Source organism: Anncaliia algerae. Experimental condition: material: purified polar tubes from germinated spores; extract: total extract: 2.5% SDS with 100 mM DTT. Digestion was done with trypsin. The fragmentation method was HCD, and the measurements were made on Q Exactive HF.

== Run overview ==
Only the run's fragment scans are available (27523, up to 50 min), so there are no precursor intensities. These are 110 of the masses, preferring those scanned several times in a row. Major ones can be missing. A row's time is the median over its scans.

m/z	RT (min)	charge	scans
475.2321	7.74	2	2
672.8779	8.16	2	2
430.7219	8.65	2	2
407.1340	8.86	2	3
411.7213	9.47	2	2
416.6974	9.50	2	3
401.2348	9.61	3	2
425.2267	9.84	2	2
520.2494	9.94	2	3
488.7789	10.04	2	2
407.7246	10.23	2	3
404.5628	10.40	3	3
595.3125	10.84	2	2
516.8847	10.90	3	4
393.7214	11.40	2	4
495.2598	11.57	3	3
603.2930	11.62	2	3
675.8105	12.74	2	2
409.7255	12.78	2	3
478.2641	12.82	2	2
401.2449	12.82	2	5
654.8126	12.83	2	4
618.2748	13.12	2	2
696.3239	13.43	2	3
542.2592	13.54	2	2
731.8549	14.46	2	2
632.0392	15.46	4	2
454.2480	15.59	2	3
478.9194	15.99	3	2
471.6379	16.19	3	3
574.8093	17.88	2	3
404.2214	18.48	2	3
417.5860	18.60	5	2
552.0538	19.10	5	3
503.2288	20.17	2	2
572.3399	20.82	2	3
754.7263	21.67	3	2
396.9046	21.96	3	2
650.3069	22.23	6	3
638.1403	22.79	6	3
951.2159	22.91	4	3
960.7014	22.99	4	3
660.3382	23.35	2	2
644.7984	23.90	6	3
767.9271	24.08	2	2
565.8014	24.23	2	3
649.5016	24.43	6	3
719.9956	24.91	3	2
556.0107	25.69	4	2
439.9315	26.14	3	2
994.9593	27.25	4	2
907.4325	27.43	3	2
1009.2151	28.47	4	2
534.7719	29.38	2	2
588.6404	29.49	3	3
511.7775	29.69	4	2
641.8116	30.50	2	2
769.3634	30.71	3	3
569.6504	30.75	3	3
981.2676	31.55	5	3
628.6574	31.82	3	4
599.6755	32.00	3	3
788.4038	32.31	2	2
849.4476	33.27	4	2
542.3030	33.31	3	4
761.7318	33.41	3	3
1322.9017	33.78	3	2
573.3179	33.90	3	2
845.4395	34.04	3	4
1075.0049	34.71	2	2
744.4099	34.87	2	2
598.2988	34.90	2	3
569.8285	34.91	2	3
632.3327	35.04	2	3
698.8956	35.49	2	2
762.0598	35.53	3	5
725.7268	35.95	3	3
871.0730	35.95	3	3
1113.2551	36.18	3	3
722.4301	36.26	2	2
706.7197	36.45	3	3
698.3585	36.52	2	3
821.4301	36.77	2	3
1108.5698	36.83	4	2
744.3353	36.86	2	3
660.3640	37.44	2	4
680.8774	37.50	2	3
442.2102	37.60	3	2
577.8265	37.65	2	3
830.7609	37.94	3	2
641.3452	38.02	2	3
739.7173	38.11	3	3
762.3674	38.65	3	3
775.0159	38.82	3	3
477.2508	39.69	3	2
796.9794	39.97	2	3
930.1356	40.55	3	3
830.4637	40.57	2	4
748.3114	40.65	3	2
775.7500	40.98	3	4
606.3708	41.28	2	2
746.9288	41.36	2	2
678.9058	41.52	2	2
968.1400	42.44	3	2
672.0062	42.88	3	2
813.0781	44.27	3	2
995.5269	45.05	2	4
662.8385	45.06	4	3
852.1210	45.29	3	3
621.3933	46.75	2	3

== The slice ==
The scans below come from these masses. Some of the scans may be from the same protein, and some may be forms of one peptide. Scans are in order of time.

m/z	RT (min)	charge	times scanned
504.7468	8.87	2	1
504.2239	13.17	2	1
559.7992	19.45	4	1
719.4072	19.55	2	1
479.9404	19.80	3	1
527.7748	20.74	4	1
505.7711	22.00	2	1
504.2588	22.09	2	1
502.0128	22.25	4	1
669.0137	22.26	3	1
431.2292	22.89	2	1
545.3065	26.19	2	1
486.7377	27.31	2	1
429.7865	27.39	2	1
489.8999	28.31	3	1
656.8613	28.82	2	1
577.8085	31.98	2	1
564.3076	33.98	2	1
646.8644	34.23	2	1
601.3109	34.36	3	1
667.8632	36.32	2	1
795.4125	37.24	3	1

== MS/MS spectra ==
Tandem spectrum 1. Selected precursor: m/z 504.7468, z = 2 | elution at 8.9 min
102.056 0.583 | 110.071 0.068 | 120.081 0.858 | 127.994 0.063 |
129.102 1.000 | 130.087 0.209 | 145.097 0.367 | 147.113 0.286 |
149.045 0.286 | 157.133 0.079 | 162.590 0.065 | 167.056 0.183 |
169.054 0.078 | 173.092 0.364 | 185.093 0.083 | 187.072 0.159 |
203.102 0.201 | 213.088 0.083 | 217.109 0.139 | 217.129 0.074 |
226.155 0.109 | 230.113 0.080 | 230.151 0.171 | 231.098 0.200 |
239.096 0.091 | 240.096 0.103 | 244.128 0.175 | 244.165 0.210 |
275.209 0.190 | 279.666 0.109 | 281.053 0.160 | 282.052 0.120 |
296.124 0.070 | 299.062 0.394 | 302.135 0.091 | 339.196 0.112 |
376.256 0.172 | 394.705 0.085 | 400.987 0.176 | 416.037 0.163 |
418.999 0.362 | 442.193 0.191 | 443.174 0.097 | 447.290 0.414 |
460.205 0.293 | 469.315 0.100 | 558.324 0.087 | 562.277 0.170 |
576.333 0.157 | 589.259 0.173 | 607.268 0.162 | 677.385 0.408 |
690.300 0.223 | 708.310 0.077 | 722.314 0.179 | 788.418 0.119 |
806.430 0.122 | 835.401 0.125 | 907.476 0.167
Call: TALC[Carbamidomethyl]TAQDK via the M+1 peak - high
Protein: Glucosamine 6-phosphate N-acetyltransferase (H312_03220, A0A059EWV6)
Peaks accounted for:
102.056 0.583 [unknown] | 110.071 0.068 [unknown] | 120.081 0.858 [unknown] | 127.994 0.063 [unknown] |
129.102 1.000 [y1-H2O+] | 130.087 0.209 [y1-NH3+] | 145.097 0.367 [a2+] | 147.113 0.286 [y1+] |
149.045 0.286 [unknown] | 157.133 0.079 [unknown] | 162.590 0.065 [unknown] | 167.056 0.183 [unknown] |
169.054 0.078 [unknown] | 173.092 0.364 [b2+] | 185.093 0.083 [unknown] | 187.072 0.159 [unknown] |
203.102 0.201 [unknown] | 213.088 0.083 [unknown] | 217.109 0.139 [unknown] | 217.129 0.074 [unknown] |
226.155 0.109 [unknown] | 230.113 0.080 [unknown] | 230.151 0.171 [unknown] | 231.098 0.200 [unknown] |
239.096 0.091 [unknown] | 240.096 0.103 [unknown] | 244.128 0.175 [y2-H2O+] | 244.165 0.210 [unknown] |
275.209 0.190 [unknown] | 279.666 0.109 [unknown] | 281.053 0.160 [unknown] | 282.052 0.120 [unknown] |
296.124 0.070 [unknown] | 299.062 0.394 [unknown] | 302.135 0.091 [unknown] | 339.196 0.112 [unknown] |
376.256 0.172 [unknown] | 394.705 0.085 [unknown] | 400.987 0.176 [unknown] | 416.037 0.163 [unknown] |
418.999 0.362 [unknown] | 442.193 0.191 [unknown] | 443.174 0.097 [unknown] | 447.290 0.414 [unknown] |
460.205 0.293 [unknown] | 469.315 0.100 [unknown] | 558.324 0.087 [unknown] | 562.277 0.170 [y5+] |
576.333 0.157 [unknown] | 589.259 0.173 [unknown] | 607.268 0.162 [unknown] | 677.385 0.408 [unknown] |
690.300 0.223 [unknown] | 708.310 0.077 [unknown] | 722.314 0.179 [y6+] | 788.418 0.119 [unknown] |
806.430 0.122 [unknown] | 835.401 0.125 [y7+] | 907.476 0.167 [unknown]

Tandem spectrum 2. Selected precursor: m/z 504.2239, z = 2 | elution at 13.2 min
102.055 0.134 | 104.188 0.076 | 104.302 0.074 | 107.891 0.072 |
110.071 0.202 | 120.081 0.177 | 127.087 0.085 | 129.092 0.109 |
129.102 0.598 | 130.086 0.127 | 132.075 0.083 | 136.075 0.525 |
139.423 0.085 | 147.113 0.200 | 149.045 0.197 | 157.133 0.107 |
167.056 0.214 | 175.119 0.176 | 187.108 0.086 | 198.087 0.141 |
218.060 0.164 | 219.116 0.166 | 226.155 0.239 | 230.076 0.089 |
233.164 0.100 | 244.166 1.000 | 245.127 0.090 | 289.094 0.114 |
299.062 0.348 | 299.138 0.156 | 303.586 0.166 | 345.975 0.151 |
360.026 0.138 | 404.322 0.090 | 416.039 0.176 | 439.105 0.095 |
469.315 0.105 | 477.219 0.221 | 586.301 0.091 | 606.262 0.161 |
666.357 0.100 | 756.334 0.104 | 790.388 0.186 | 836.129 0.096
Call: GC[Carbamidomethyl]ALEGMNR - fairly high
Protein: Transketolase-like pyrimidine-binding domain-containing protein (H312_01747, A0A059F1H9)
Peaks accounted for:
102.055 0.134 [imm(E)] | 104.188 0.076 [unknown] | 104.302 0.074 [unknown] | 107.891 0.072 [unknown] |
110.071 0.202 [unknown] | 120.081 0.177 [unknown] | 127.087 0.085 [unknown] | 129.092 0.109 [unknown] |
129.102 0.598 [unknown] | 130.086 0.127 [unknown] | 132.075 0.083 [unknown] | 136.075 0.525 [unknown] |
139.423 0.085 [unknown] | 147.113 0.200 [unknown] | 149.045 0.197 [unknown] | 157.133 0.107 [unknown] |
167.056 0.214 [unknown] | 175.119 0.176 [y1+] | 187.108 0.086 [unknown] | 198.087 0.141 [unknown] |
218.060 0.164 [b2+] | 219.116 0.166 [unknown] | 226.155 0.239 [unknown] | 230.076 0.089 [unknown] |
233.164 0.100 [unknown] | 244.166 1.000 [unknown] | 245.127 0.090 [unknown] | 289.094 0.114 [b3+] |
299.062 0.348 [unknown] | 299.138 0.156 [unknown] | 303.586 0.166 [unknown] | 345.975 0.151 [unknown] |
360.026 0.138 [unknown] | 404.322 0.090 [unknown] | 416.039 0.176 [unknown] | 439.105 0.095 [unknown] |
469.315 0.105 [unknown] | 477.219 0.221 [y4+] | 586.301 0.091 [unknown] | 606.262 0.161 [y5+] |
666.357 0.100 [unknown] | 756.334 0.104 [unknown] | 790.388 0.186 [y7+] | 836.129 0.096 [unknown]

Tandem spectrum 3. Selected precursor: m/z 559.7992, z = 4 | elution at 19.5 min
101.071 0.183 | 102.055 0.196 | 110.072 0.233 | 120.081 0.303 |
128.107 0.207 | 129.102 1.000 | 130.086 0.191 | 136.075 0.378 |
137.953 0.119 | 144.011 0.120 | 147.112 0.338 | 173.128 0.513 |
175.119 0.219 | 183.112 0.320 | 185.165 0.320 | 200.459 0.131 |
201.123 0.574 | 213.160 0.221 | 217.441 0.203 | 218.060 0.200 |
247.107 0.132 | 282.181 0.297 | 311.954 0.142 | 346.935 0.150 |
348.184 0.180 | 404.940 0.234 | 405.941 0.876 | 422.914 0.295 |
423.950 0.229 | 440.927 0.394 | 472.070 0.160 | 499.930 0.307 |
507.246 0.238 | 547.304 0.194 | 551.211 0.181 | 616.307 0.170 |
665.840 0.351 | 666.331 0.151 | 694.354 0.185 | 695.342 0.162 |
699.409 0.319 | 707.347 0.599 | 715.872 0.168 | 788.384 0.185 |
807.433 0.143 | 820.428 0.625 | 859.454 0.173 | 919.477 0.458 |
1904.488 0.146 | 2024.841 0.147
Call: KAHIEDIVVDKEYQGHGIGK - fairly high
Protein: Glucosamine 6-phosphate N-acetyltransferase (H312_03220, A0A059EWV6)
Peaks accounted for:
101.071 0.183 [imm(Q)] | 102.055 0.196 [imm(E)] | 110.072 0.233 [imm(H)] | 120.081 0.303 [unknown] |
128.107 0.207 [unknown] | 129.102 1.000 [y1-H2O+] | 130.086 0.191 [y1-NH3+] | 136.075 0.378 [imm(Y)] |
137.953 0.119 [unknown] | 144.011 0.120 [unknown] | 147.112 0.338 [y1+] | 173.128 0.513 [unknown] |
175.119 0.219 [unknown] | 183.112 0.320 [b2-NH3+] | 185.165 0.320 [unknown] | 200.459 0.131 [unknown] |
201.123 0.574 [unknown] | 213.160 0.221 [unknown] | 217.441 0.203 [unknown] | 218.060 0.200 [unknown] |
247.107 0.132 [unknown] | 282.181 0.297 [unknown] | 311.954 0.142 [unknown] | 346.935 0.150 [unknown] |
348.184 0.180 [unknown] | 404.940 0.234 [unknown] | 405.941 0.876 [unknown] | 422.914 0.295 [unknown] |
423.950 0.229 [unknown] | 440.927 0.394 [unknown] | 472.070 0.160 [unknown] | 499.930 0.307 [unknown] |
507.246 0.238 [unknown] | 547.304 0.194 [unknown] | 551.211 0.181 [unknown] | 616.307 0.170 [y11++] |
665.840 0.351 [y12++] | 666.331 0.151 [unknown] | 694.354 0.185 [b6+] | 695.342 0.162 [unknown] |
699.409 0.319 [unknown] | 707.347 0.599 [unknown] | 715.872 0.168 [unknown] | 788.384 0.185 [unknown] |
807.433 0.143 [b7+] | 820.428 0.625 [y15-H2O++] | 859.454 0.173 [y8+] | 919.477 0.458 [unknown] |
1904.488 0.146 [unknown] | 2024.841 0.147 [unknown]

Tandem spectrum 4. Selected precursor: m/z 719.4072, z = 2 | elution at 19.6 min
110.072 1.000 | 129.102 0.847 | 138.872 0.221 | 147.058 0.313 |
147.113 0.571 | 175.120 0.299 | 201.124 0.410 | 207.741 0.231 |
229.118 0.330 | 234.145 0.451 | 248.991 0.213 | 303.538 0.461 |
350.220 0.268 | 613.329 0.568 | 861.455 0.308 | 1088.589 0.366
Call: VLHNLTQVGEISK - fairly high
Protein: Glucosamine 6-phosphate N-acetyltransferase (H312_03220, A0A059EWV6)
Peaks accounted for:
110.072 1.000 [imm(H)] | 129.102 0.847 [y1-H2O+] | 138.872 0.221 [unknown] | 147.058 0.313 [unknown] |
147.113 0.571 [y1+] | 175.120 0.299 [unknown] | 201.124 0.410 [internal IS] | 207.741 0.231 [unknown] |
229.118 0.330 [unknown] | 234.145 0.451 [y2+] | 248.991 0.213 [unknown] | 303.538 0.461 [unknown] |
350.220 0.268 [b3+] | 613.329 0.568 [y11++] | 861.455 0.308 [y8+] | 1088.589 0.366 [y10+]

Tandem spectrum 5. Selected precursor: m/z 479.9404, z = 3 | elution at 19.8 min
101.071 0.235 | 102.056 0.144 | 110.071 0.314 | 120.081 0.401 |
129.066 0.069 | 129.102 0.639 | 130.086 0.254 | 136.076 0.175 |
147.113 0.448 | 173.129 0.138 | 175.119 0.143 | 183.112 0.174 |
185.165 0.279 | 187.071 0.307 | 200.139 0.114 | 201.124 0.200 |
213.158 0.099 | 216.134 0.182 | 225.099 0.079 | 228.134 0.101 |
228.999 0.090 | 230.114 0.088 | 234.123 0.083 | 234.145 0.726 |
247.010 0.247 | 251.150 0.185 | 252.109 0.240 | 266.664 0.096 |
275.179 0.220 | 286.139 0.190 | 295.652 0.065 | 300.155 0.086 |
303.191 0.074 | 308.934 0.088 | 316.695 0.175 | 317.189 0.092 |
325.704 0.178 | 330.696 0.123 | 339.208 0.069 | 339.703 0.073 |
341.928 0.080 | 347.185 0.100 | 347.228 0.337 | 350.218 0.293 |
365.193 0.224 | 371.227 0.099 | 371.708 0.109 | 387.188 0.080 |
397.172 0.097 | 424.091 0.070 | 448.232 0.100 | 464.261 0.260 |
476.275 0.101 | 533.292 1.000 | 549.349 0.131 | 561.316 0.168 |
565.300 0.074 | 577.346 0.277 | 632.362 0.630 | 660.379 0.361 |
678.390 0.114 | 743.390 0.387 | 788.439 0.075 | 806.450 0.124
Same neutral mass as scan 4, at another charge and at about the same time. Recurring here: that scan's b3+, y1+ and y2+.
Call: VLHNLTQVGEISK - high
Protein: Glucosamine 6-phosphate N-acetyltransferase (H312_03220, A0A059EWV6)
Peaks accounted for:
101.071 0.235 [imm(Q)] | 102.056 0.144 [imm(E)] | 110.071 0.314 [imm(H)] | 120.081 0.401 [unknown] |
129.066 0.069 [unknown] | 129.102 0.639 [y1-H2O+] | 130.086 0.254 [y1-NH3+] | 136.076 0.175 [unknown] |
147.113 0.448 [y1+] | 173.129 0.138 [internal IS-CO] | 175.119 0.143 [unknown] | 183.112 0.174 [internal IS-H2O] |
185.165 0.279 [a2+] | 187.071 0.307 [internal GE] | 200.139 0.114 [internal NL-CO] | 201.124 0.200 [internal IS] |
213.158 0.099 [b2+] | 216.134 0.182 [y2-H2O+] | 225.099 0.079 [unknown] | 228.134 0.101 [internal NL] |
228.999 0.090 [unknown] | 230.114 0.088 [internal TQ] | 234.123 0.083 [unknown] | 234.145 0.726 [y2+] |
247.010 0.247 [unknown] | 251.150 0.185 [internal LH] | 252.109 0.240 [internal HN] | 266.664 0.096 [unknown] |
275.179 0.220 [unknown] | 286.139 0.190 [internal VGE] | 295.652 0.065 [unknown] | 300.155 0.086 [internal GEI] |
303.191 0.074 [unknown] | 308.934 0.088 [unknown] | 316.695 0.175 [unknown] | 317.189 0.092 [unknown] |
325.704 0.178 [unknown] | 330.696 0.123 [b6-H2O++] | 339.208 0.069 [unknown] | 339.703 0.073 [b6++] |
341.928 0.080 [unknown] | 347.185 0.100 [unknown] | 347.228 0.337 [y3+] | 350.218 0.293 [b3+] |
365.193 0.224 [internal LHN] | 371.227 0.099 [unknown] | 371.708 0.109 [y7-H2O++] | 387.188 0.080 [internal GEIS] |
397.172 0.097 [unknown] | 424.091 0.070 [unknown] | 448.232 0.100 [unknown] | 464.261 0.260 [b4+] |
476.275 0.101 [y4+] | 533.292 1.000 [y5+] | 549.349 0.131 [a5+] | 561.316 0.168 [unknown] |
565.300 0.074 [unknown] | 577.346 0.277 [b5+] | 632.362 0.630 [y6+] | 660.379 0.361 [b6-H2O+] |
678.390 0.114 [b6+] | 743.390 0.387 [y7-NH3+] | 788.439 0.075 [b7-H2O+] | 806.450 0.124 [b7+]

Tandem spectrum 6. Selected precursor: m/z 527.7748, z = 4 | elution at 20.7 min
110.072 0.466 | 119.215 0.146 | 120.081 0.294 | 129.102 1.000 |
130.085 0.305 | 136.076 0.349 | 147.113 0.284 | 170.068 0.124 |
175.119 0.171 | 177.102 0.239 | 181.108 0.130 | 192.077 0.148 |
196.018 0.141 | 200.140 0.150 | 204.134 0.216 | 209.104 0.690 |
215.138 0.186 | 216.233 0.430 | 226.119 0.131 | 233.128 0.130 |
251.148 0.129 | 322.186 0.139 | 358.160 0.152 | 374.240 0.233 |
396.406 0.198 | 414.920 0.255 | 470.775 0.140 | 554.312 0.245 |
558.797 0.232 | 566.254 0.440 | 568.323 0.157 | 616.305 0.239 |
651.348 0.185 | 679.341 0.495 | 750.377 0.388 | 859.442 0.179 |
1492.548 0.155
Against scan 3, the neutral mass is about 128.10 Da lighter. The peaks in common include that scan's y1+, y8+ and y11++. Shifted by that mass: scan 3's b6+ to 566.254 (b5+ here), b7+ to 679.341 (b6+ here).
Call: AHIEDIVVDKEYQGHGIGK - high
Protein: Glucosamine 6-phosphate N-acetyltransferase (H312_03220, A0A059EWV6)
Peaks accounted for:
110.072 0.466 [imm(H)] | 119.215 0.146 [unknown] | 120.081 0.294 [unknown] | 129.102 1.000 [y1-H2O+] |
130.085 0.305 [y1-NH3+] | 136.076 0.349 [imm(Y)] | 147.113 0.284 [y1+] | 170.068 0.124 [unknown] |
175.119 0.171 [unknown] | 177.102 0.239 [unknown] | 181.108 0.130 [a2+] | 192.077 0.148 [unknown] |
196.018 0.141 [unknown] | 200.140 0.150 [unknown] | 204.134 0.216 [y2+] | 209.104 0.690 [b2+] |
215.138 0.186 [unknown] | 216.233 0.430 [unknown] | 226.119 0.131 [b4++] | 233.128 0.130 [unknown] |
251.148 0.129 [internal HI] | 322.186 0.139 [b3+] | 358.160 0.152 [internal IED] | 374.240 0.233 [y4+] |
396.406 0.198 [unknown] | 414.920 0.255 [unknown] | 470.775 0.140 [unknown] | 554.312 0.245 [unknown] |
558.797 0.232 [y10++] | 566.254 0.440 [b5+] | 568.323 0.157 [y6+] | 616.305 0.239 [y11++] |
651.348 0.185 [a6+] | 679.341 0.495 [b6+] | 750.377 0.388 [unknown] | 859.442 0.179 [y8+] |
1492.548 0.155 [unknown]

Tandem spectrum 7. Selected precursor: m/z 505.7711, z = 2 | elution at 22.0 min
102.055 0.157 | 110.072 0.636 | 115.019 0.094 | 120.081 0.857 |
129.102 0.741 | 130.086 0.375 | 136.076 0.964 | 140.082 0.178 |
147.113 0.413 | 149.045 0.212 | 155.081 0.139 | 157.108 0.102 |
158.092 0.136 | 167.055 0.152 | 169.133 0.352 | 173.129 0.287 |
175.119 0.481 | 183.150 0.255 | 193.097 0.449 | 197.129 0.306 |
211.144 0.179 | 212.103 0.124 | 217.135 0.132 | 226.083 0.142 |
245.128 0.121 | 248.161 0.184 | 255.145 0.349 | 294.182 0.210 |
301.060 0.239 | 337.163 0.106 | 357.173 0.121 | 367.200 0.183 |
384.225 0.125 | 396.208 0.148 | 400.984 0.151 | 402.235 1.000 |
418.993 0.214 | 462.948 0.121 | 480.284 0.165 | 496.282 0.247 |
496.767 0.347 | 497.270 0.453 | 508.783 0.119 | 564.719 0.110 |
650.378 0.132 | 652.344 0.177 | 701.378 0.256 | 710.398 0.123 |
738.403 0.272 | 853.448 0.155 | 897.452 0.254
Call: ISC[Carbamidomethyl]GILGYK - fairly high
Protein: Uncharacterized protein (H312_02692, A0A059EYT5)
Peaks accounted for:
102.055 0.157 [unknown] | 110.072 0.636 [unknown] | 115.019 0.094 [unknown] | 120.081 0.857 [unknown] |
129.102 0.741 [y1-H2O+] | 130.086 0.375 [y1-NH3+] | 136.076 0.964 [imm(Y)] | 140.082 0.178 [unknown] |
147.113 0.413 [y1+] | 149.045 0.212 [unknown] | 155.081 0.139 [unknown] | 157.108 0.102 [unknown] |
158.092 0.136 [unknown] | 167.055 0.152 [unknown] | 169.133 0.352 [unknown] | 173.129 0.287 [a2+] |
175.119 0.481 [unknown] | 183.150 0.255 [unknown] | 193.097 0.449 [unknown] | 197.129 0.306 [unknown] |
211.144 0.179 [unknown] | 212.103 0.124 [unknown] | 217.135 0.132 [unknown] | 226.083 0.142 [unknown] |
245.128 0.121 [unknown] | 248.161 0.184 [unknown] | 255.145 0.349 [unknown] | 294.182 0.210 [unknown] |
301.060 0.239 [unknown] | 337.163 0.106 [unknown] | 357.173 0.121 [unknown] | 367.200 0.183 [y3+] |
384.225 0.125 [unknown] | 396.208 0.148 [unknown] | 400.984 0.151 [unknown] | 402.235 1.000 [unknown] |
418.993 0.214 [unknown] | 462.948 0.121 [unknown] | 480.284 0.165 [y4+] | 496.282 0.247 [unknown] |
496.767 0.347 [parent-H2O++] | 497.270 0.453 [unknown] | 508.783 0.119 [unknown] | 564.719 0.110 [unknown] |
650.378 0.132 [y6+] | 652.344 0.177 [unknown] | 701.378 0.256 [b7+] | 710.398 0.123 [unknown] |
738.403 0.272 [unknown] | 853.448 0.155 [unknown] | 897.452 0.254 [y8+]

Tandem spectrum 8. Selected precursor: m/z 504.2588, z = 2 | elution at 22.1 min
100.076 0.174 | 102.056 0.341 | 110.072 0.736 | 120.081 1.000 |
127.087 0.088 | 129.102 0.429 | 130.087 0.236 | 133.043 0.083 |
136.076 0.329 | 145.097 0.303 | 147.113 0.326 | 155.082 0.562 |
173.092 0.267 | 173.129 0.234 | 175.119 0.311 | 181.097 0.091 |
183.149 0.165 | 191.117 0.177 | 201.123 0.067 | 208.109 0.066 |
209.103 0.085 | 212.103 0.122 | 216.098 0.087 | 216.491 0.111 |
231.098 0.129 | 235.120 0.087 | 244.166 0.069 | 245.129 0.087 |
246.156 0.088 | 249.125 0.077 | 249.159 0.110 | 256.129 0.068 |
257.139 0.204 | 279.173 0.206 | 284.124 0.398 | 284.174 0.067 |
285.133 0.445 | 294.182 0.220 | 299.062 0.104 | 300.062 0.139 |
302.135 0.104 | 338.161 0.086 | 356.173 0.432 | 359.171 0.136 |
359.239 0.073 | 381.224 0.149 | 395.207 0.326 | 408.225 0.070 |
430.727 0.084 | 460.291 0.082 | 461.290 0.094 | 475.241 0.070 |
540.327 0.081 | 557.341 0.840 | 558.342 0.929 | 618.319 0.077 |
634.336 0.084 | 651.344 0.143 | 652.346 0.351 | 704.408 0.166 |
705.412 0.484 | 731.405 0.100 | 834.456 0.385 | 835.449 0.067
Call: FAHFPNFK - high
Protein: Transketolase-like pyrimidine-binding domain-containing protein (H312_01747, A0A059F1H9)
Peaks accounted for:
100.076 0.174 [unknown] | 102.056 0.341 [unknown] | 110.072 0.736 [imm(H)] | 120.081 1.000 [imm(F)] |
127.087 0.088 [unknown] | 129.102 0.429 [y1-H2O+] | 130.087 0.236 [y1-NH3+] | 133.043 0.083 [unknown] |
136.076 0.329 [unknown] | 145.097 0.303 [unknown] | 147.113 0.326 [y1+] | 155.082 0.562 [unknown] |
173.092 0.267 [unknown] | 173.129 0.234 [unknown] | 175.119 0.311 [unknown] | 181.097 0.091 [unknown] |
183.149 0.165 [unknown] | 191.117 0.177 [a2+] | 201.123 0.067 [unknown] | 208.109 0.066 [unknown] |
209.103 0.085 [unknown] | 212.103 0.122 [unknown] | 216.098 0.087 [unknown] | 216.491 0.111 [unknown] |
231.098 0.129 [unknown] | 235.120 0.087 [unknown] | 244.166 0.069 [unknown] | 245.129 0.087 [unknown] |
246.156 0.088 [unknown] | 249.125 0.077 [unknown] | 249.159 0.110 [unknown] | 256.129 0.068 [unknown] |
257.139 0.204 [unknown] | 279.173 0.206 [unknown] | 284.124 0.398 [unknown] | 284.174 0.067 [unknown] |
285.133 0.445 [unknown] | 294.182 0.220 [y2+] | 299.062 0.104 [unknown] | 300.062 0.139 [unknown] |
302.135 0.104 [unknown] | 338.161 0.086 [b3-H2O+] | 356.173 0.432 [b3+] | 359.171 0.136 [internal FPN] |
359.239 0.073 [unknown] | 381.224 0.149 [unknown] | 395.207 0.326 [y6++] | 408.225 0.070 [y3+] |
430.727 0.084 [y7++] | 460.291 0.082 [unknown] | 461.290 0.094 [unknown] | 475.241 0.070 [unknown] |
540.327 0.081 [unknown] | 557.341 0.840 [unknown] | 558.342 0.929 [unknown] | 618.319 0.077 [unknown] |
634.336 0.084 [unknown] | 651.344 0.143 [unknown] | 652.346 0.351 [y5+] | 704.408 0.166 [unknown] |
705.412 0.484 [unknown] | 731.405 0.100 [unknown] | 834.456 0.385 [unknown] | 835.449 0.067 [unknown]
Probable co-eluting peptide: ATEFPTLAR (2+, m/z 503.27): b2+ 173.092; y1+ 175.119; y2+ 246.156; b3+ 302.135; y3+ 359.239; y4+ 460.291; y5+ 557.341; y6+ 704.408

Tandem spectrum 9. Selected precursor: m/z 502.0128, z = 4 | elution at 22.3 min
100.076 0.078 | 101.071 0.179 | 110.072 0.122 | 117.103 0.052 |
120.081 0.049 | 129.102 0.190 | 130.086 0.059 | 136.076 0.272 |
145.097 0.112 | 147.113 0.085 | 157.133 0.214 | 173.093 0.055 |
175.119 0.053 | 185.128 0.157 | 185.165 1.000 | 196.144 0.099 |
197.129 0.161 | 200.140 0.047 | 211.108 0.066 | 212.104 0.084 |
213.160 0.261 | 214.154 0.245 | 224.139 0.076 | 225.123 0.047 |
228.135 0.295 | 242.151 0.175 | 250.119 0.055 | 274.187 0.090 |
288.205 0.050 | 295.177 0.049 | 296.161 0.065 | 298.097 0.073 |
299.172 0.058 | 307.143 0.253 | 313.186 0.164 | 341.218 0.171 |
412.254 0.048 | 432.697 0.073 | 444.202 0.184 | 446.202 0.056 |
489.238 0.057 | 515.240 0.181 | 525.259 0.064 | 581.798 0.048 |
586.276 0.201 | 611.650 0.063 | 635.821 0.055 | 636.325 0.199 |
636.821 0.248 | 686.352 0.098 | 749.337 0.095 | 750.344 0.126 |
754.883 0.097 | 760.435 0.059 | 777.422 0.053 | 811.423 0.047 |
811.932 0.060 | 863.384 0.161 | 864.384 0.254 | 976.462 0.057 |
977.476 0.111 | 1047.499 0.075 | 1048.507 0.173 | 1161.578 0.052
Call: ATPNLHVLRPC[Carbamidomethyl]DEVEVR - fairly high
Protein: Transketolase-like pyrimidine-binding domain-containing protein (H312_01747, A0A059F1H9)
Peaks accounted for:
100.076 0.078 [unknown] | 101.071 0.179 [unknown] | 110.072 0.122 [imm(H)] | 117.103 0.052 [unknown] |
120.081 0.049 [unknown] | 129.102 0.190 [unknown] | 130.086 0.059 [unknown] | 136.076 0.272 [unknown] |
145.097 0.112 [a2+] | 147.113 0.085 [unknown] | 157.133 0.214 [unknown] | 173.093 0.055 [b2+] |
175.119 0.053 [y1+] | 185.128 0.157 [unknown] | 185.165 1.000 [unknown] | 196.144 0.099 [unknown] |
197.129 0.161 [unknown] | 200.140 0.047 [unknown] | 211.108 0.066 [unknown] | 212.104 0.084 [unknown] |
213.160 0.261 [unknown] | 214.154 0.245 [unknown] | 224.139 0.076 [unknown] | 225.123 0.047 [unknown] |
228.135 0.295 [unknown] | 242.151 0.175 [a3+] | 250.119 0.055 [unknown] | 274.187 0.090 [y2+] |
288.205 0.050 [unknown] | 295.177 0.049 [unknown] | 296.161 0.065 [unknown] | 298.097 0.073 [unknown] |
299.172 0.058 [unknown] | 307.143 0.253 [unknown] | 313.186 0.164 [unknown] | 341.218 0.171 [unknown] |
412.254 0.048 [unknown] | 432.697 0.073 [unknown] | 444.202 0.184 [unknown] | 446.202 0.056 [unknown] |
489.238 0.057 [unknown] | 515.240 0.181 [unknown] | 525.259 0.064 [unknown] | 581.798 0.048 [unknown] |
586.276 0.201 [unknown] | 611.650 0.063 [y15+++] | 635.821 0.055 [unknown] | 636.325 0.199 [unknown] |
636.821 0.248 [y10++] | 686.352 0.098 [y11++] | 749.337 0.095 [unknown] | 750.344 0.126 [unknown] |
754.883 0.097 [y12++] | 760.435 0.059 [unknown] | 777.422 0.053 [unknown] | 811.423 0.047 [y13++] |
811.932 0.060 [unknown] | 863.384 0.161 [unknown] | 864.384 0.254 [unknown] | 976.462 0.057 [unknown] |
977.476 0.111 [unknown] | 1047.499 0.075 [unknown] | 1048.507 0.173 [unknown] | 1161.578 0.052 [unknown]
Probable co-eluting peptide: IVQLAINYAAHC[Carbamidomethyl]K (3+, m/z 500.94): y1+ 147.113; b2+ 213.160; y2+ 307.143; b3+ 341.218; y3+ 444.202; y4+ 515.240; y5+ 586.276; y6+ 749.337; y7+ 863.384; y8+ 976.462; y9+ 1047.499

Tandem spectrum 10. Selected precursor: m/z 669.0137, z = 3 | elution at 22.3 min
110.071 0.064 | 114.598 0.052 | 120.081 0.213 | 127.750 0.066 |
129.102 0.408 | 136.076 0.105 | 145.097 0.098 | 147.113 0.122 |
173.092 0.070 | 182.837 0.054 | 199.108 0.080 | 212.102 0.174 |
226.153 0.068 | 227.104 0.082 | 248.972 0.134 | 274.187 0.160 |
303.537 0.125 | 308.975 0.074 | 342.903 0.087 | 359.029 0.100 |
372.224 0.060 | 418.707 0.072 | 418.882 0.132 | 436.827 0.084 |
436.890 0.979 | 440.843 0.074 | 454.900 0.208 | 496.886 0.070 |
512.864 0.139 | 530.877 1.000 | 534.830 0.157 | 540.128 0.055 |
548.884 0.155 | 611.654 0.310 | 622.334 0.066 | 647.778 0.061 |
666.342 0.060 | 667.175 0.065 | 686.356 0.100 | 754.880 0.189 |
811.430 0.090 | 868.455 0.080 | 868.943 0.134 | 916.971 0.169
The same neutral mass as scan 9, at another charge and at about the same time. The peaks in common include scan 9's b2+, y2+, y11++, y12++, y13++ and y15+++.
Call: ATPNLHVLRPC[Carbamidomethyl]DEVEVR - fairly high
Protein: Transketolase-like pyrimidine-binding domain-containing protein (H312_01747, A0A059F1H9)
Peaks accounted for:
110.071 0.064 [imm(H)] | 114.598 0.052 [unknown] | 120.081 0.213 [unknown] | 127.750 0.066 [unknown] |
129.102 0.408 [unknown] | 136.076 0.105 [unknown] | 145.097 0.098 [a2+] | 147.113 0.122 [unknown] |
173.092 0.070 [b2+] | 182.837 0.054 [unknown] | 199.108 0.080 [unknown] | 212.102 0.174 [unknown] |
226.153 0.068 [unknown] | 227.104 0.082 [unknown] | 248.972 0.134 [unknown] | 274.187 0.160 [y2+] |
303.537 0.125 [unknown] | 308.975 0.074 [unknown] | 342.903 0.087 [unknown] | 359.029 0.100 [unknown] |
372.224 0.060 [unknown] | 418.707 0.072 [unknown] | 418.882 0.132 [unknown] | 436.827 0.084 [unknown] |
436.890 0.979 [unknown] | 440.843 0.074 [unknown] | 454.900 0.208 [unknown] | 496.886 0.070 [unknown] |
512.864 0.139 [unknown] | 530.877 1.000 [unknown] | 534.830 0.157 [unknown] | 540.128 0.055 [unknown] |
548.884 0.155 [unknown] | 611.654 0.310 [y15+++] | 622.334 0.066 [unknown] | 647.778 0.061 [unknown] |
666.342 0.060 [unknown] | 667.175 0.065 [unknown] | 686.356 0.100 [y11++] | 754.880 0.189 [y12++] |
811.430 0.090 [y13++] | 868.455 0.080 [y14++] | 868.943 0.134 [unknown] | 916.971 0.169 [y15++]

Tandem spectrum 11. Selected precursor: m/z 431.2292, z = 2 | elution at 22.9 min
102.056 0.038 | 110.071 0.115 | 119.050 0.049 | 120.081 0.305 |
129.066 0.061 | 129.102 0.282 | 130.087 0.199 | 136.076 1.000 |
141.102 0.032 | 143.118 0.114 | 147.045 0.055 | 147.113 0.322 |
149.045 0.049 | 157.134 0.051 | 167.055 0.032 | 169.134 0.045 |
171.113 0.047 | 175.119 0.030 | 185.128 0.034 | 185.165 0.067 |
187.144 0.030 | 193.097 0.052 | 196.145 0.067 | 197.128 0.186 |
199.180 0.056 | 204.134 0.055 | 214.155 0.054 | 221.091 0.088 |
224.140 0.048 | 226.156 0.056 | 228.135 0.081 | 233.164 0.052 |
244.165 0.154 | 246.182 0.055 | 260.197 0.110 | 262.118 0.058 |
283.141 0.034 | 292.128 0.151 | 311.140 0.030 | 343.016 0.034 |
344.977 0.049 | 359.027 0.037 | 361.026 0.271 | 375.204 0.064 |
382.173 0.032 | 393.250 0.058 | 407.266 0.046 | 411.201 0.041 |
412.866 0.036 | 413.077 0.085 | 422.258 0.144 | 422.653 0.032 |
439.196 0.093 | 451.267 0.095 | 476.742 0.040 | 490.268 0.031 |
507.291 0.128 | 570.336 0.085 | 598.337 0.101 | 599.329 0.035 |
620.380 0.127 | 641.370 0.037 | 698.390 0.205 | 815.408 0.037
Call: YGAYFLK - high
Protein: Transketolase-like pyrimidine-binding domain-containing protein (H312_01747, A0A059F1H9)
Peaks accounted for:
102.056 0.038 [unknown] | 110.071 0.115 [unknown] | 119.050 0.049 [unknown] | 120.081 0.305 [imm(F)] |
129.066 0.061 [internal GA] | 129.102 0.282 [y1-H2O+] | 130.087 0.199 [y1-NH3+] | 136.076 1.000 [imm(Y)] |
141.102 0.032 [unknown] | 143.118 0.114 [unknown] | 147.045 0.055 [unknown] | 147.113 0.322 [y1+] |
149.045 0.049 [unknown] | 157.134 0.051 [unknown] | 167.055 0.032 [unknown] | 169.134 0.045 [unknown] |
171.113 0.047 [unknown] | 175.119 0.030 [unknown] | 185.128 0.034 [unknown] | 185.165 0.067 [unknown] |
187.144 0.030 [unknown] | 193.097 0.052 [a2+] | 196.145 0.067 [unknown] | 197.128 0.186 [unknown] |
199.180 0.056 [unknown] | 204.134 0.055 [unknown] | 214.155 0.054 [unknown] | 221.091 0.088 [b2+] |
224.140 0.048 [unknown] | 226.156 0.056 [unknown] | 228.135 0.081 [unknown] | 233.164 0.052 [unknown] |
244.165 0.154 [unknown] | 246.182 0.055 [unknown] | 260.197 0.110 [y2+] | 262.118 0.058 [unknown] |
283.141 0.034 [unknown] | 292.128 0.151 [b3+] | 311.140 0.030 [internal YF] | 343.016 0.034 [unknown] |
344.977 0.049 [unknown] | 359.027 0.037 [unknown] | 361.026 0.271 [unknown] | 375.204 0.064 [unknown] |
382.173 0.032 [unknown] | 393.250 0.058 [unknown] | 407.266 0.046 [y3+] | 411.201 0.041 [unknown] |
412.866 0.036 [unknown] | 413.077 0.085 [unknown] | 422.258 0.144 [unknown] | 422.653 0.032 [unknown] |
439.196 0.093 [internal GAYF] | 451.267 0.095 [unknown] | 476.742 0.040 [unknown] | 490.268 0.031 [unknown] |
507.291 0.128 [unknown] | 570.336 0.085 [y4+] | 598.337 0.101 [unknown] | 599.329 0.035 [unknown] |
620.380 0.127 [unknown] | 641.370 0.037 [y5+] | 698.390 0.205 [y6+] | 815.408 0.037 [unknown]

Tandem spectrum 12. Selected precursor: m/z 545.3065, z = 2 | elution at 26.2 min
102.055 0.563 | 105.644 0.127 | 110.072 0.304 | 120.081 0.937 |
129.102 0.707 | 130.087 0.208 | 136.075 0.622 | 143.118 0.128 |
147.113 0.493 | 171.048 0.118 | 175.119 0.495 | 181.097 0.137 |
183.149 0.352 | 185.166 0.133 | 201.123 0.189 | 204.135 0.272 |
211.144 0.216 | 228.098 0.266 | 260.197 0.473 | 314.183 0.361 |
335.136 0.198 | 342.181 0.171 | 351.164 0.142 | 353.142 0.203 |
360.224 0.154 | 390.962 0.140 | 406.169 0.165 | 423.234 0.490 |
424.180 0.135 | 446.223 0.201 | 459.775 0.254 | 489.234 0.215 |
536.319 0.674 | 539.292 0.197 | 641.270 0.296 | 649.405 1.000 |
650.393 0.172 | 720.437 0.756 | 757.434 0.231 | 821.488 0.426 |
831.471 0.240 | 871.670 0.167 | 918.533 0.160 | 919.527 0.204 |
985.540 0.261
Call: NGPTALIFTR - high
Protein: Transketolase-like pyrimidine-binding domain-containing protein (H312_01747, A0A059F1H9)
Peaks accounted for:
102.055 0.563 [unknown] | 105.644 0.127 [unknown] | 110.072 0.304 [unknown] | 120.081 0.937 [imm(F)] |
129.102 0.707 [unknown] | 130.087 0.208 [unknown] | 136.075 0.622 [unknown] | 143.118 0.128 [unknown] |
147.113 0.493 [unknown] | 171.048 0.118 [unknown] | 175.119 0.495 [y1+] | 181.097 0.137 [unknown] |
183.149 0.352 [unknown] | 185.166 0.133 [unknown] | 201.123 0.189 [unknown] | 204.135 0.272 [unknown] |
211.144 0.216 [unknown] | 228.098 0.266 [unknown] | 260.197 0.473 [unknown] | 314.183 0.361 [unknown] |
335.136 0.198 [unknown] | 342.181 0.171 [unknown] | 351.164 0.142 [unknown] | 353.142 0.203 [b4-NH3+] |
360.224 0.154 [unknown] | 390.962 0.140 [unknown] | 406.169 0.165 [unknown] | 423.234 0.490 [y3+] |
424.180 0.135 [b5-NH3+] | 446.223 0.201 [unknown] | 459.775 0.254 [y8++] | 489.234 0.215 [unknown] |
536.319 0.674 [y4+] | 539.292 0.197 [unknown] | 641.270 0.296 [unknown] | 649.405 1.000 [y5+] |
650.393 0.172 [unknown] | 720.437 0.756 [y6+] | 757.434 0.231 [unknown] | 821.488 0.426 [y7+] |
831.471 0.240 [unknown] | 871.670 0.167 [unknown] | 918.533 0.160 [y8+] | 919.527 0.204 [unknown] |
985.540 0.261 [unknown]

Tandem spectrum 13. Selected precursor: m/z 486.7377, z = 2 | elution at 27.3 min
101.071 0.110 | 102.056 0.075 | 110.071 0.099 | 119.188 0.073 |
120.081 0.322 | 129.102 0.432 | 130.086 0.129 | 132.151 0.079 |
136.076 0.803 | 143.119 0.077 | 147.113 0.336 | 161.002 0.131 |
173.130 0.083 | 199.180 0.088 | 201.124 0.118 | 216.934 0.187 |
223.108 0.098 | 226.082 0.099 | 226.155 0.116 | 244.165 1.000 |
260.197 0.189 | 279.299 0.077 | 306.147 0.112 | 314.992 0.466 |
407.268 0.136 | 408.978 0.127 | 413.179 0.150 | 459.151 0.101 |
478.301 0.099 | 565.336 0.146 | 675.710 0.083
Call: EDYSAFLK - fairly high
Protein: Glucosamine 6-phosphate N-acetyltransferase (H312_03220, A0A059EWV6)
Peaks accounted for:
101.071 0.110 [unknown] | 102.056 0.075 [a1+] | 110.071 0.099 [unknown] | 119.188 0.073 [unknown] |
120.081 0.322 [imm(F)] | 129.102 0.432 [y1-H2O+] | 130.086 0.129 [y1-NH3+] | 132.151 0.079 [unknown] |
136.076 0.803 [imm(Y)] | 143.119 0.077 [unknown] | 147.113 0.336 [y1+] | 161.002 0.131 [unknown] |
173.130 0.083 [unknown] | 199.180 0.088 [unknown] | 201.124 0.118 [unknown] | 216.934 0.187 [unknown] |
223.108 0.098 [unknown] | 226.082 0.099 [unknown] | 226.155 0.116 [unknown] | 244.165 1.000 [unknown] |
260.197 0.189 [y2+] | 279.299 0.077 [unknown] | 306.147 0.112 [internal SAF] | 314.992 0.466 [unknown] |
407.268 0.136 [y3+] | 408.978 0.127 [unknown] | 413.179 0.150 [unknown] | 459.151 0.101 [unknown] |
478.301 0.099 [y4+] | 565.336 0.146 [y5+] | 675.710 0.083 [unknown]

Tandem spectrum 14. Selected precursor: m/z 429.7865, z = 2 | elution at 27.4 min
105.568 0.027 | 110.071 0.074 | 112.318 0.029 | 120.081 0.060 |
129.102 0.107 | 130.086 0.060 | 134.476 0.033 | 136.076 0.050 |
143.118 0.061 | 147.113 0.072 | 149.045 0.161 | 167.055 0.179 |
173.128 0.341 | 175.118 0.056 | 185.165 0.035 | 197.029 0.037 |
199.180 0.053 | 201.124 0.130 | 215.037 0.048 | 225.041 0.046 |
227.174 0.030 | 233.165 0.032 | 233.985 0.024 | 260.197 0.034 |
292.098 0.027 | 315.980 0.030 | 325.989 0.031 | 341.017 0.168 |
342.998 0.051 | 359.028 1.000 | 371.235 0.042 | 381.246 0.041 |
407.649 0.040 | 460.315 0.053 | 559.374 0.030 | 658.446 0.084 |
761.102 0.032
Call: SLVVSLLK - high
Protein: Brix domain-containing protein (H312_02977, A0A059EXQ7)
Peaks accounted for:
105.568 0.027 [unknown] | 110.071 0.074 [unknown] | 112.318 0.029 [unknown] | 120.081 0.060 [unknown] |
129.102 0.107 [y1-H2O+] | 130.086 0.060 [y1-NH3+] | 134.476 0.033 [unknown] | 136.076 0.050 [unknown] |
143.118 0.061 [unknown] | 147.113 0.072 [y1+] | 149.045 0.161 [unknown] | 167.055 0.179 [unknown] |
173.128 0.341 [a2+] | 175.118 0.056 [unknown] | 185.165 0.035 [unknown] | 197.029 0.037 [unknown] |
199.180 0.053 [unknown] | 201.124 0.130 [b2+] | 215.037 0.048 [unknown] | 225.041 0.046 [unknown] |
227.174 0.030 [unknown] | 233.165 0.032 [unknown] | 233.985 0.024 [unknown] | 260.197 0.034 [y2+] |
292.098 0.027 [unknown] | 315.980 0.030 [unknown] | 325.989 0.031 [unknown] | 341.017 0.168 [unknown] |
342.998 0.051 [unknown] | 359.028 1.000 [unknown] | 371.235 0.042 [unknown] | 381.246 0.041 [b4-H2O+] |
407.649 0.040 [unknown] | 460.315 0.053 [y4+] | 559.374 0.030 [y5+] | 658.446 0.084 [y6+] |
761.102 0.032 [unknown]

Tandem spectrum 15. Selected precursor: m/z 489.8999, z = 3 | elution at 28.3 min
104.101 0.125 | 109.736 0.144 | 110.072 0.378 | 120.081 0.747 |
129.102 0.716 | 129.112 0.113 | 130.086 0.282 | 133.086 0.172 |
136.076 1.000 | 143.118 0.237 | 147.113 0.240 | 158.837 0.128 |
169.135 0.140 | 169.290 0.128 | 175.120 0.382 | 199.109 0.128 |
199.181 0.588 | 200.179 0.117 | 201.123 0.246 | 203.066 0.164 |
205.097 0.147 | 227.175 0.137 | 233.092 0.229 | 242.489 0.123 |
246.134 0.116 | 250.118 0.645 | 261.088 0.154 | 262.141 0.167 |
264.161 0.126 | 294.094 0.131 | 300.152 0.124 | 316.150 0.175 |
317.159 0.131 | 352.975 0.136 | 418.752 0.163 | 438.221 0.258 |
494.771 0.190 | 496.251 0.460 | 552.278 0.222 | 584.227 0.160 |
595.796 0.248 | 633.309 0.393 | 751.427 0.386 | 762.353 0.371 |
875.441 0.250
Call: NYSDILEHSFSR - high
Protein: cysteine--tRNA ligase (H312_00755, A0A059F4F3)
Peaks accounted for:
104.101 0.125 [unknown] | 109.736 0.144 [unknown] | 110.072 0.378 [imm(H)] | 120.081 0.747 [imm(F)] |
129.102 0.716 [unknown] | 129.112 0.113 [unknown] | 130.086 0.282 [unknown] | 133.086 0.172 [unknown] |
136.076 1.000 [imm(Y)] | 143.118 0.237 [unknown] | 147.113 0.240 [unknown] | 158.837 0.128 [unknown] |
169.135 0.140 [unknown] | 169.290 0.128 [unknown] | 175.120 0.382 [y1+] | 199.109 0.128 [unknown] |
199.181 0.588 [internal IL-CO] | 200.179 0.117 [unknown] | 201.123 0.246 [unknown] | 203.066 0.164 [internal SD] |
205.097 0.147 [unknown] | 227.175 0.137 [internal IL] | 233.092 0.229 [unknown] | 242.489 0.123 [unknown] |
246.134 0.116 [unknown] | 250.118 0.645 [a2+] | 261.088 0.154 [b2-NH3+] | 262.141 0.167 [unknown] |
264.161 0.126 [unknown] | 294.094 0.131 [unknown] | 300.152 0.124 [unknown] | 316.150 0.175 [internal SDI] |
317.159 0.131 [y5++] | 352.975 0.136 [unknown] | 418.752 0.163 [unknown] | 438.221 0.258 [y7++] |
494.771 0.190 [y8++] | 496.251 0.460 [y4+] | 552.278 0.222 [y9++] | 584.227 0.160 [unknown] |
595.796 0.248 [y10++] | 633.309 0.393 [y5+] | 751.427 0.386 [unknown] | 762.353 0.371 [y6+] |
875.441 0.250 [y7+]

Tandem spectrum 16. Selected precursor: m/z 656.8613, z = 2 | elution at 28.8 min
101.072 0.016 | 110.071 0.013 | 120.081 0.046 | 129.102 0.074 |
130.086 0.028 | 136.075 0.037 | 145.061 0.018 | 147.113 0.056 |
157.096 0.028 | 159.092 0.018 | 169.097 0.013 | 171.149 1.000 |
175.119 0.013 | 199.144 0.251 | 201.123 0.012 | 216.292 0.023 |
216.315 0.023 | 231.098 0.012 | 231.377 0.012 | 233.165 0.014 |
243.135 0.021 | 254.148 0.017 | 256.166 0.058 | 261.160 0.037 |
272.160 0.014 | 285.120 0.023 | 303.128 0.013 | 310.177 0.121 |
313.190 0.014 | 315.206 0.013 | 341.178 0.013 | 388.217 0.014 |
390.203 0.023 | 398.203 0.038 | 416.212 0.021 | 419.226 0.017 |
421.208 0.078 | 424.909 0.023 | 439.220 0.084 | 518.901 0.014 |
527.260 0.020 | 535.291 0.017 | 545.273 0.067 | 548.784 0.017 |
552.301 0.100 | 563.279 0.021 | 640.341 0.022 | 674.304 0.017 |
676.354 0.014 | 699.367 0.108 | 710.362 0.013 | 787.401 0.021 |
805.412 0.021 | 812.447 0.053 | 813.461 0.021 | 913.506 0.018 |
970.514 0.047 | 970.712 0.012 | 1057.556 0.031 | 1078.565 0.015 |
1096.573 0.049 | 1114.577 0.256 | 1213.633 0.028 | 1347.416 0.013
Call: VVGSGTLFIEYK - high
Protein: Glucosamine 6-phosphate N-acetyltransferase (H312_03220, A0A059EWV6)
Peaks accounted for:
101.072 0.016 [unknown] | 110.071 0.013 [unknown] | 120.081 0.046 [imm(F)] | 129.102 0.074 [y1-H2O+] |
130.086 0.028 [y1-NH3+] | 136.075 0.037 [imm(Y)] | 145.061 0.018 [internal GS] | 147.113 0.056 [y1+] |
157.096 0.028 [internal VG] | 159.092 0.018 [unknown] | 169.097 0.013 [unknown] | 171.149 1.000 [a2+] |
175.119 0.013 [unknown] | 199.144 0.251 [b2+] | 201.123 0.012 [unknown] | 216.292 0.023 [unknown] |
216.315 0.023 [unknown] | 231.098 0.012 [unknown] | 231.377 0.012 [unknown] | 233.165 0.014 [internal LF-CO] |
243.135 0.021 [internal IE] | 254.148 0.017 [internal GTL-H2O] | 256.166 0.058 [b3+] | 261.160 0.037 [internal LF] |
272.160 0.014 [internal GTL] | 285.120 0.023 [unknown] | 303.128 0.013 [internal GSGT] | 310.177 0.121 [y2+] |
313.190 0.014 [unknown] | 315.206 0.013 [unknown] | 341.178 0.013 [unknown] | 388.217 0.014 [unknown] |
390.203 0.023 [internal FIE] | 398.203 0.038 [unknown] | 416.212 0.021 [unknown] | 419.226 0.017 [internal GTLF] |
421.208 0.078 [y3-H2O+] | 424.909 0.023 [unknown] | 439.220 0.084 [y3+] | 518.901 0.014 [unknown] |
527.260 0.020 [unknown] | 535.291 0.017 [unknown] | 545.273 0.067 [unknown] | 548.784 0.017 [y10-H2O++] |
552.301 0.100 [y4+] | 563.279 0.021 [unknown] | 640.341 0.022 [unknown] | 674.304 0.017 [unknown] |
676.354 0.014 [unknown] | 699.367 0.108 [y5+] | 710.362 0.013 [unknown] | 787.401 0.021 [unknown] |
805.412 0.021 [unknown] | 812.447 0.053 [y6+] | 813.461 0.021 [unknown] | 913.506 0.018 [y7+] |
970.514 0.047 [y8+] | 970.712 0.012 [unknown] | 1057.556 0.031 [y9+] | 1078.565 0.015 [unknown] |
1096.573 0.049 [y10-H2O+] | 1114.577 0.256 [y10+] | 1213.633 0.028 [y11+] | 1347.416 0.013 [unknown]

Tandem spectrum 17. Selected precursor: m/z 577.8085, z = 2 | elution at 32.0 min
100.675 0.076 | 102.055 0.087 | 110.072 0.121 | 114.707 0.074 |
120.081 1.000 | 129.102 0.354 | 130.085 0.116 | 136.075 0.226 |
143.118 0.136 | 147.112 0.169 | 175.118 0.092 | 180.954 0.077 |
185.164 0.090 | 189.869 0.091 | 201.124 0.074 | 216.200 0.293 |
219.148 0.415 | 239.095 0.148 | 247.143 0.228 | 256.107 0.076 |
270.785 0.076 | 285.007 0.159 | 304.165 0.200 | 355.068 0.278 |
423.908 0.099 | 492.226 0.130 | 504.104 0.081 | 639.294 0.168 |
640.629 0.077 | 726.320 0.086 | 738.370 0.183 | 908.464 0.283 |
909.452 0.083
Call: VFGIVFSEEK - high
Protein: cysteine--tRNA ligase (H312_00755, A0A059F4F3)
Peaks accounted for:
100.675 0.076 [unknown] | 102.055 0.087 [imm(E)] | 110.072 0.121 [unknown] | 114.707 0.074 [unknown] |
120.081 1.000 [imm(F)] | 129.102 0.354 [y1-H2O+] | 130.085 0.116 [y1-NH3+] | 136.075 0.226 [unknown] |
143.118 0.136 [unknown] | 147.112 0.169 [y1+] | 175.118 0.092 [unknown] | 180.954 0.077 [unknown] |
185.164 0.090 [unknown] | 189.869 0.091 [unknown] | 201.124 0.074 [unknown] | 216.200 0.293 [unknown] |
219.148 0.415 [a2+] | 239.095 0.148 [unknown] | 247.143 0.228 [b2+] | 256.107 0.076 [unknown] |
270.785 0.076 [unknown] | 285.007 0.159 [unknown] | 304.165 0.200 [b3+] | 355.068 0.278 [unknown] |
423.908 0.099 [unknown] | 492.226 0.130 [y4+] | 504.104 0.081 [unknown] | 639.294 0.168 [y5+] |
640.629 0.077 [unknown] | 726.320 0.086 [unknown] | 738.370 0.183 [y6+] | 908.464 0.283 [y8+] |
909.452 0.083 [unknown]

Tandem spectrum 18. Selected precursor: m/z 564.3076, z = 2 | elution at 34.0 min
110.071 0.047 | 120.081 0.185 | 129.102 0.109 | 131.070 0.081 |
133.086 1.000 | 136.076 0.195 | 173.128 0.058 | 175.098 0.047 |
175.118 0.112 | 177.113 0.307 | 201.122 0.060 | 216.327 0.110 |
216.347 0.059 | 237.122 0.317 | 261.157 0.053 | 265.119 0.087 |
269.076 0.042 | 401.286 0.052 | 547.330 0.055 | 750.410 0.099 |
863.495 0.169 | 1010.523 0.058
Call: TYISFDIIR - high
Protein: cysteine--tRNA ligase (H312_00755, A0A059F4F3)
Peaks accounted for:
110.071 0.047 [unknown] | 120.081 0.185 [imm(F)] | 129.102 0.109 [unknown] | 131.070 0.081 [unknown] |
133.086 1.000 [unknown] | 136.076 0.195 [imm(Y)] | 173.128 0.058 [unknown] | 175.098 0.047 [unknown] |
175.118 0.112 [y1+] | 177.113 0.307 [unknown] | 201.122 0.060 [unknown] | 216.327 0.110 [unknown] |
216.347 0.059 [unknown] | 237.122 0.317 [a2+] | 261.157 0.053 [unknown] | 265.119 0.087 [b2+] |
269.076 0.042 [unknown] | 401.286 0.052 [y3+] | 547.330 0.055 [unknown] | 750.410 0.099 [y6+] |
863.495 0.169 [y7+] | 1010.523 0.058 [unknown]

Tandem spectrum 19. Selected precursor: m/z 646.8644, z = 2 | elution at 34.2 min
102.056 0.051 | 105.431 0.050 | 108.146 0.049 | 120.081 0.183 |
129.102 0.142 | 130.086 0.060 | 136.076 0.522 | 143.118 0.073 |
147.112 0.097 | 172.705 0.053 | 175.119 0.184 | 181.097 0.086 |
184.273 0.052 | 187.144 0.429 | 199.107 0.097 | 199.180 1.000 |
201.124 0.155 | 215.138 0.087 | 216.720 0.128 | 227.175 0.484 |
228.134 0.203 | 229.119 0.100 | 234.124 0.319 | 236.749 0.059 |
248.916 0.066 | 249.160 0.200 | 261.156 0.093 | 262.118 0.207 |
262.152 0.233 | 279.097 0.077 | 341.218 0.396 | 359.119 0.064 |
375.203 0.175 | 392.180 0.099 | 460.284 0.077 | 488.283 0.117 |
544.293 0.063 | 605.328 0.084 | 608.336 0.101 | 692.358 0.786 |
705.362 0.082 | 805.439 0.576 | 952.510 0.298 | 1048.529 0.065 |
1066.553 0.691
Call: IINFISTIESR - high
Protein: cysteine--tRNA ligase (H312_00755, A0A059F4F3)
Peaks accounted for:
102.056 0.051 [imm(E)] | 105.431 0.050 [unknown] | 108.146 0.049 [unknown] | 120.081 0.183 [imm(F)] |
129.102 0.142 [unknown] | 130.086 0.060 [unknown] | 136.076 0.522 [unknown] | 143.118 0.073 [unknown] |
147.112 0.097 [unknown] | 172.705 0.053 [unknown] | 175.119 0.184 [y1+] | 181.097 0.086 [unknown] |
184.273 0.052 [unknown] | 187.144 0.429 [internal TI-CO] | 199.107 0.097 [unknown] | 199.180 1.000 [a2+] |
201.124 0.155 [internal IS] | 215.138 0.087 [internal TI] | 216.720 0.128 [unknown] | 227.175 0.484 [b2+] |
228.134 0.203 [internal IN] | 229.119 0.100 [unknown] | 234.124 0.319 [internal NF-CO] | 236.749 0.059 [unknown] |
248.916 0.066 [unknown] | 249.160 0.200 [unknown] | 261.156 0.093 [unknown] | 262.118 0.207 [internal NF] |
262.152 0.233 [y2+] | 279.097 0.077 [unknown] | 341.218 0.396 [b3+] | 359.119 0.064 [unknown] |
375.203 0.175 [internal INF] | 392.180 0.099 [unknown] | 460.284 0.077 [unknown] | 488.283 0.117 [b4+] |
544.293 0.063 [unknown] | 605.328 0.084 [y5+] | 608.336 0.101 [unknown] | 692.358 0.786 [y6+] |
705.362 0.082 [unknown] | 805.439 0.576 [y7+] | 952.510 0.298 [y8+] | 1048.529 0.065 [y9-H2O+] |
1066.553 0.691 [y9+]

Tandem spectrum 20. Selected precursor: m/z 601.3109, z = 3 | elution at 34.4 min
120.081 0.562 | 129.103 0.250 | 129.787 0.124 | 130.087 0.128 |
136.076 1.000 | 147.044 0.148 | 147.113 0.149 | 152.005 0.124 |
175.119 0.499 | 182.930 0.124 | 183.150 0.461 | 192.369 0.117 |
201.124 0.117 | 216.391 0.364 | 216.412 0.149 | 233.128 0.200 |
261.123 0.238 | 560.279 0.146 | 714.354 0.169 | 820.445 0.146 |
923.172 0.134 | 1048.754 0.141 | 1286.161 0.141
Call: unidentified

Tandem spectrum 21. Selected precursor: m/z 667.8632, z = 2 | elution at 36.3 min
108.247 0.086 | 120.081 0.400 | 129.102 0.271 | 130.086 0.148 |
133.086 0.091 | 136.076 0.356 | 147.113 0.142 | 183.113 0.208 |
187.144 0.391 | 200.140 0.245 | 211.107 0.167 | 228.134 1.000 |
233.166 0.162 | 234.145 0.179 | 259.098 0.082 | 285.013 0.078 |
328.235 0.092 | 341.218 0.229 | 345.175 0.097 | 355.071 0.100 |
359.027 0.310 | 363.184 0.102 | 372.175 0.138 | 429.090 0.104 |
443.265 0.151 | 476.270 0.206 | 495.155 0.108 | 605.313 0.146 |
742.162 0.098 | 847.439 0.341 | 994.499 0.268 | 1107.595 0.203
Call: INLFIEELESK - high
Protein: cysteine--tRNA ligase (H312_00755, A0A059F4F3)
Peaks accounted for:
108.247 0.086 [unknown] | 120.081 0.400 [imm(F)] | 129.102 0.271 [y1-H2O+] | 130.086 0.148 [y1-NH3+] |
133.086 0.091 [unknown] | 136.076 0.356 [unknown] | 147.113 0.142 [y1+] | 183.113 0.208 [unknown] |
187.144 0.391 [unknown] | 200.140 0.245 [a2+] | 211.107 0.167 [b2-NH3+] | 228.134 1.000 [b2+] |
233.166 0.162 [unknown] | 234.145 0.179 [y2+] | 259.098 0.082 [unknown] | 285.013 0.078 [unknown] |
328.235 0.092 [unknown] | 341.218 0.229 [b3+] | 345.175 0.097 [y3-H2O+] | 355.071 0.100 [unknown] |
359.027 0.310 [unknown] | 363.184 0.102 [y3+] | 372.175 0.138 [internal IEE] | 429.090 0.104 [unknown] |
443.265 0.151 [unknown] | 476.270 0.206 [y4+] | 495.155 0.108 [unknown] | 605.313 0.146 [y5+] |
742.162 0.098 [unknown] | 847.439 0.341 [y7+] | 994.499 0.268 [y8+] | 1107.595 0.203 [y9+]

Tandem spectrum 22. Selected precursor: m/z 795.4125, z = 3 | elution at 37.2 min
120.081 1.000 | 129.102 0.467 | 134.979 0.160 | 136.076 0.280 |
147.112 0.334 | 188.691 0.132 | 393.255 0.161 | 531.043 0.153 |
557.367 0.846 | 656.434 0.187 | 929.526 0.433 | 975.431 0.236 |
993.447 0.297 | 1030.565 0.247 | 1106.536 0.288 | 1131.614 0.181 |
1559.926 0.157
Call: KEENYDLTIFTTGSEVPLSLK - fairly high
Protein: Transketolase-like pyrimidine-binding domain-containing protein (H312_01747, A0A059F1H9)
Peaks accounted for:
120.081 1.000 [imm(F)] | 129.102 0.467 [y1-H2O+] | 134.979 0.160 [unknown] | 136.076 0.280 [imm(Y)] |
147.112 0.334 [y1+] | 188.691 0.132 [unknown] | 393.255 0.161 [unknown] | 531.043 0.153 [unknown] |
557.367 0.846 [y5+] | 656.434 0.187 [y6+] | 929.526 0.433 [y9+] | 975.431 0.236 [b8-H2O+] |
993.447 0.297 [b8+] | 1030.565 0.247 [y10+] | 1106.536 0.288 [b9+] | 1131.614 0.181 [y11+] |
1559.926 0.157 [unknown]

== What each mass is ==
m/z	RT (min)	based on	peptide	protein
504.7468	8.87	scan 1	TALC[Carbamidomethyl]TAQDK via the M+1 peak	Glucosamine 6-phosphate N-acetyltransferase (A0A059EWV6)
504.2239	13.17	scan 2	GC[Carbamidomethyl]ALEGMNR	Transketolase-like pyrimidine-binding domain-containing protein (A0A059F1H9)
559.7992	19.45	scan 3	KAHIEDIVVDKEYQGHGIGK	Glucosamine 6-phosphate N-acetyltransferase (A0A059EWV6)
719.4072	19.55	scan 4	VLHNLTQVGEISK	Glucosamine 6-phosphate N-acetyltransferase (A0A059EWV6)
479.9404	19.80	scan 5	VLHNLTQVGEISK	Glucosamine 6-phosphate N-acetyltransferase (A0A059EWV6)
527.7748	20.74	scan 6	AHIEDIVVDKEYQGHGIGK	Glucosamine 6-phosphate N-acetyltransferase (A0A059EWV6)
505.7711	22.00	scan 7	ISC[Carbamidomethyl]GILGYK	Uncharacterized protein (A0A059EYT5)
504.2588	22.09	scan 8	FAHFPNFK	Transketolase-like pyrimidine-binding domain-containing protein (A0A059F1H9)
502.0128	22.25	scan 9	ATPNLHVLRPC[Carbamidomethyl]DEVEVR	Transketolase-like pyrimidine-binding domain-containing protein (A0A059F1H9)
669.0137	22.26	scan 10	ATPNLHVLRPC[Carbamidomethyl]DEVEVR	Transketolase-like pyrimidine-binding domain-containing protein (A0A059F1H9)
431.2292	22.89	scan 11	YGAYFLK	Transketolase-like pyrimidine-binding domain-containing protein (A0A059F1H9)
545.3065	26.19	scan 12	NGPTALIFTR	Transketolase-like pyrimidine-binding domain-containing protein (A0A059F1H9)
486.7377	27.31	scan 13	EDYSAFLK	Glucosamine 6-phosphate N-acetyltransferase (A0A059EWV6)
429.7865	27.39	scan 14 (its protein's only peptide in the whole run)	SLVVSLLK	Brix domain-containing protein (A0A059EXQ7) (rests on one peptide)
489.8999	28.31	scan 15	NYSDILEHSFSR	cysteine--tRNA ligase (A0A059F4F3)
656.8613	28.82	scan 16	VVGSGTLFIEYK	Glucosamine 6-phosphate N-acetyltransferase (A0A059EWV6)
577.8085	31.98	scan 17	VFGIVFSEEK	cysteine--tRNA ligase (A0A059F4F3)
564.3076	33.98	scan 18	TYISFDIIR	cysteine--tRNA ligase (A0A059F4F3)
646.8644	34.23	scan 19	IINFISTIESR	cysteine--tRNA ligase (A0A059F4F3)
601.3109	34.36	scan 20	unlabelled	-
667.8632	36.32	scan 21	INLFIEELESK	cysteine--tRNA ligase (A0A059F4F3)
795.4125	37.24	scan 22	KEENYDLTIFTTGSEVPLSLK	Transketolase-like pyrimidine-binding domain-containing protein (A0A059F1H9)

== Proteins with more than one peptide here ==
- Scans 1, 3, 4, 5, 6, 13 and 16: 6 peptides of Glucosamine 6-phosphate N-acetyltransferase (H312_03220, A0A059EWV6). These scans cover residues 13-33, 60-71, 79-98 and 116-124 of its 145 residues.
- Scans 2, 8, 9, 10, 11, 12 and 22: 6 peptides of Transketolase-like pyrimidine-binding domain-containing protein (H312_01747, A0A059F1H9). These scans cover residues 193-200, 230-238, 481-497, 507-516 and 532-559 of its 653 residues.
- Scans 15, 17, 18, 19 and 21: 5 peptides of cysteine--tRNA ligase (H312_00755, A0A059F4F3). These scans cover residues 57-65, 137-147, 332-342, 345-356 and 424-433 of its 495 residues.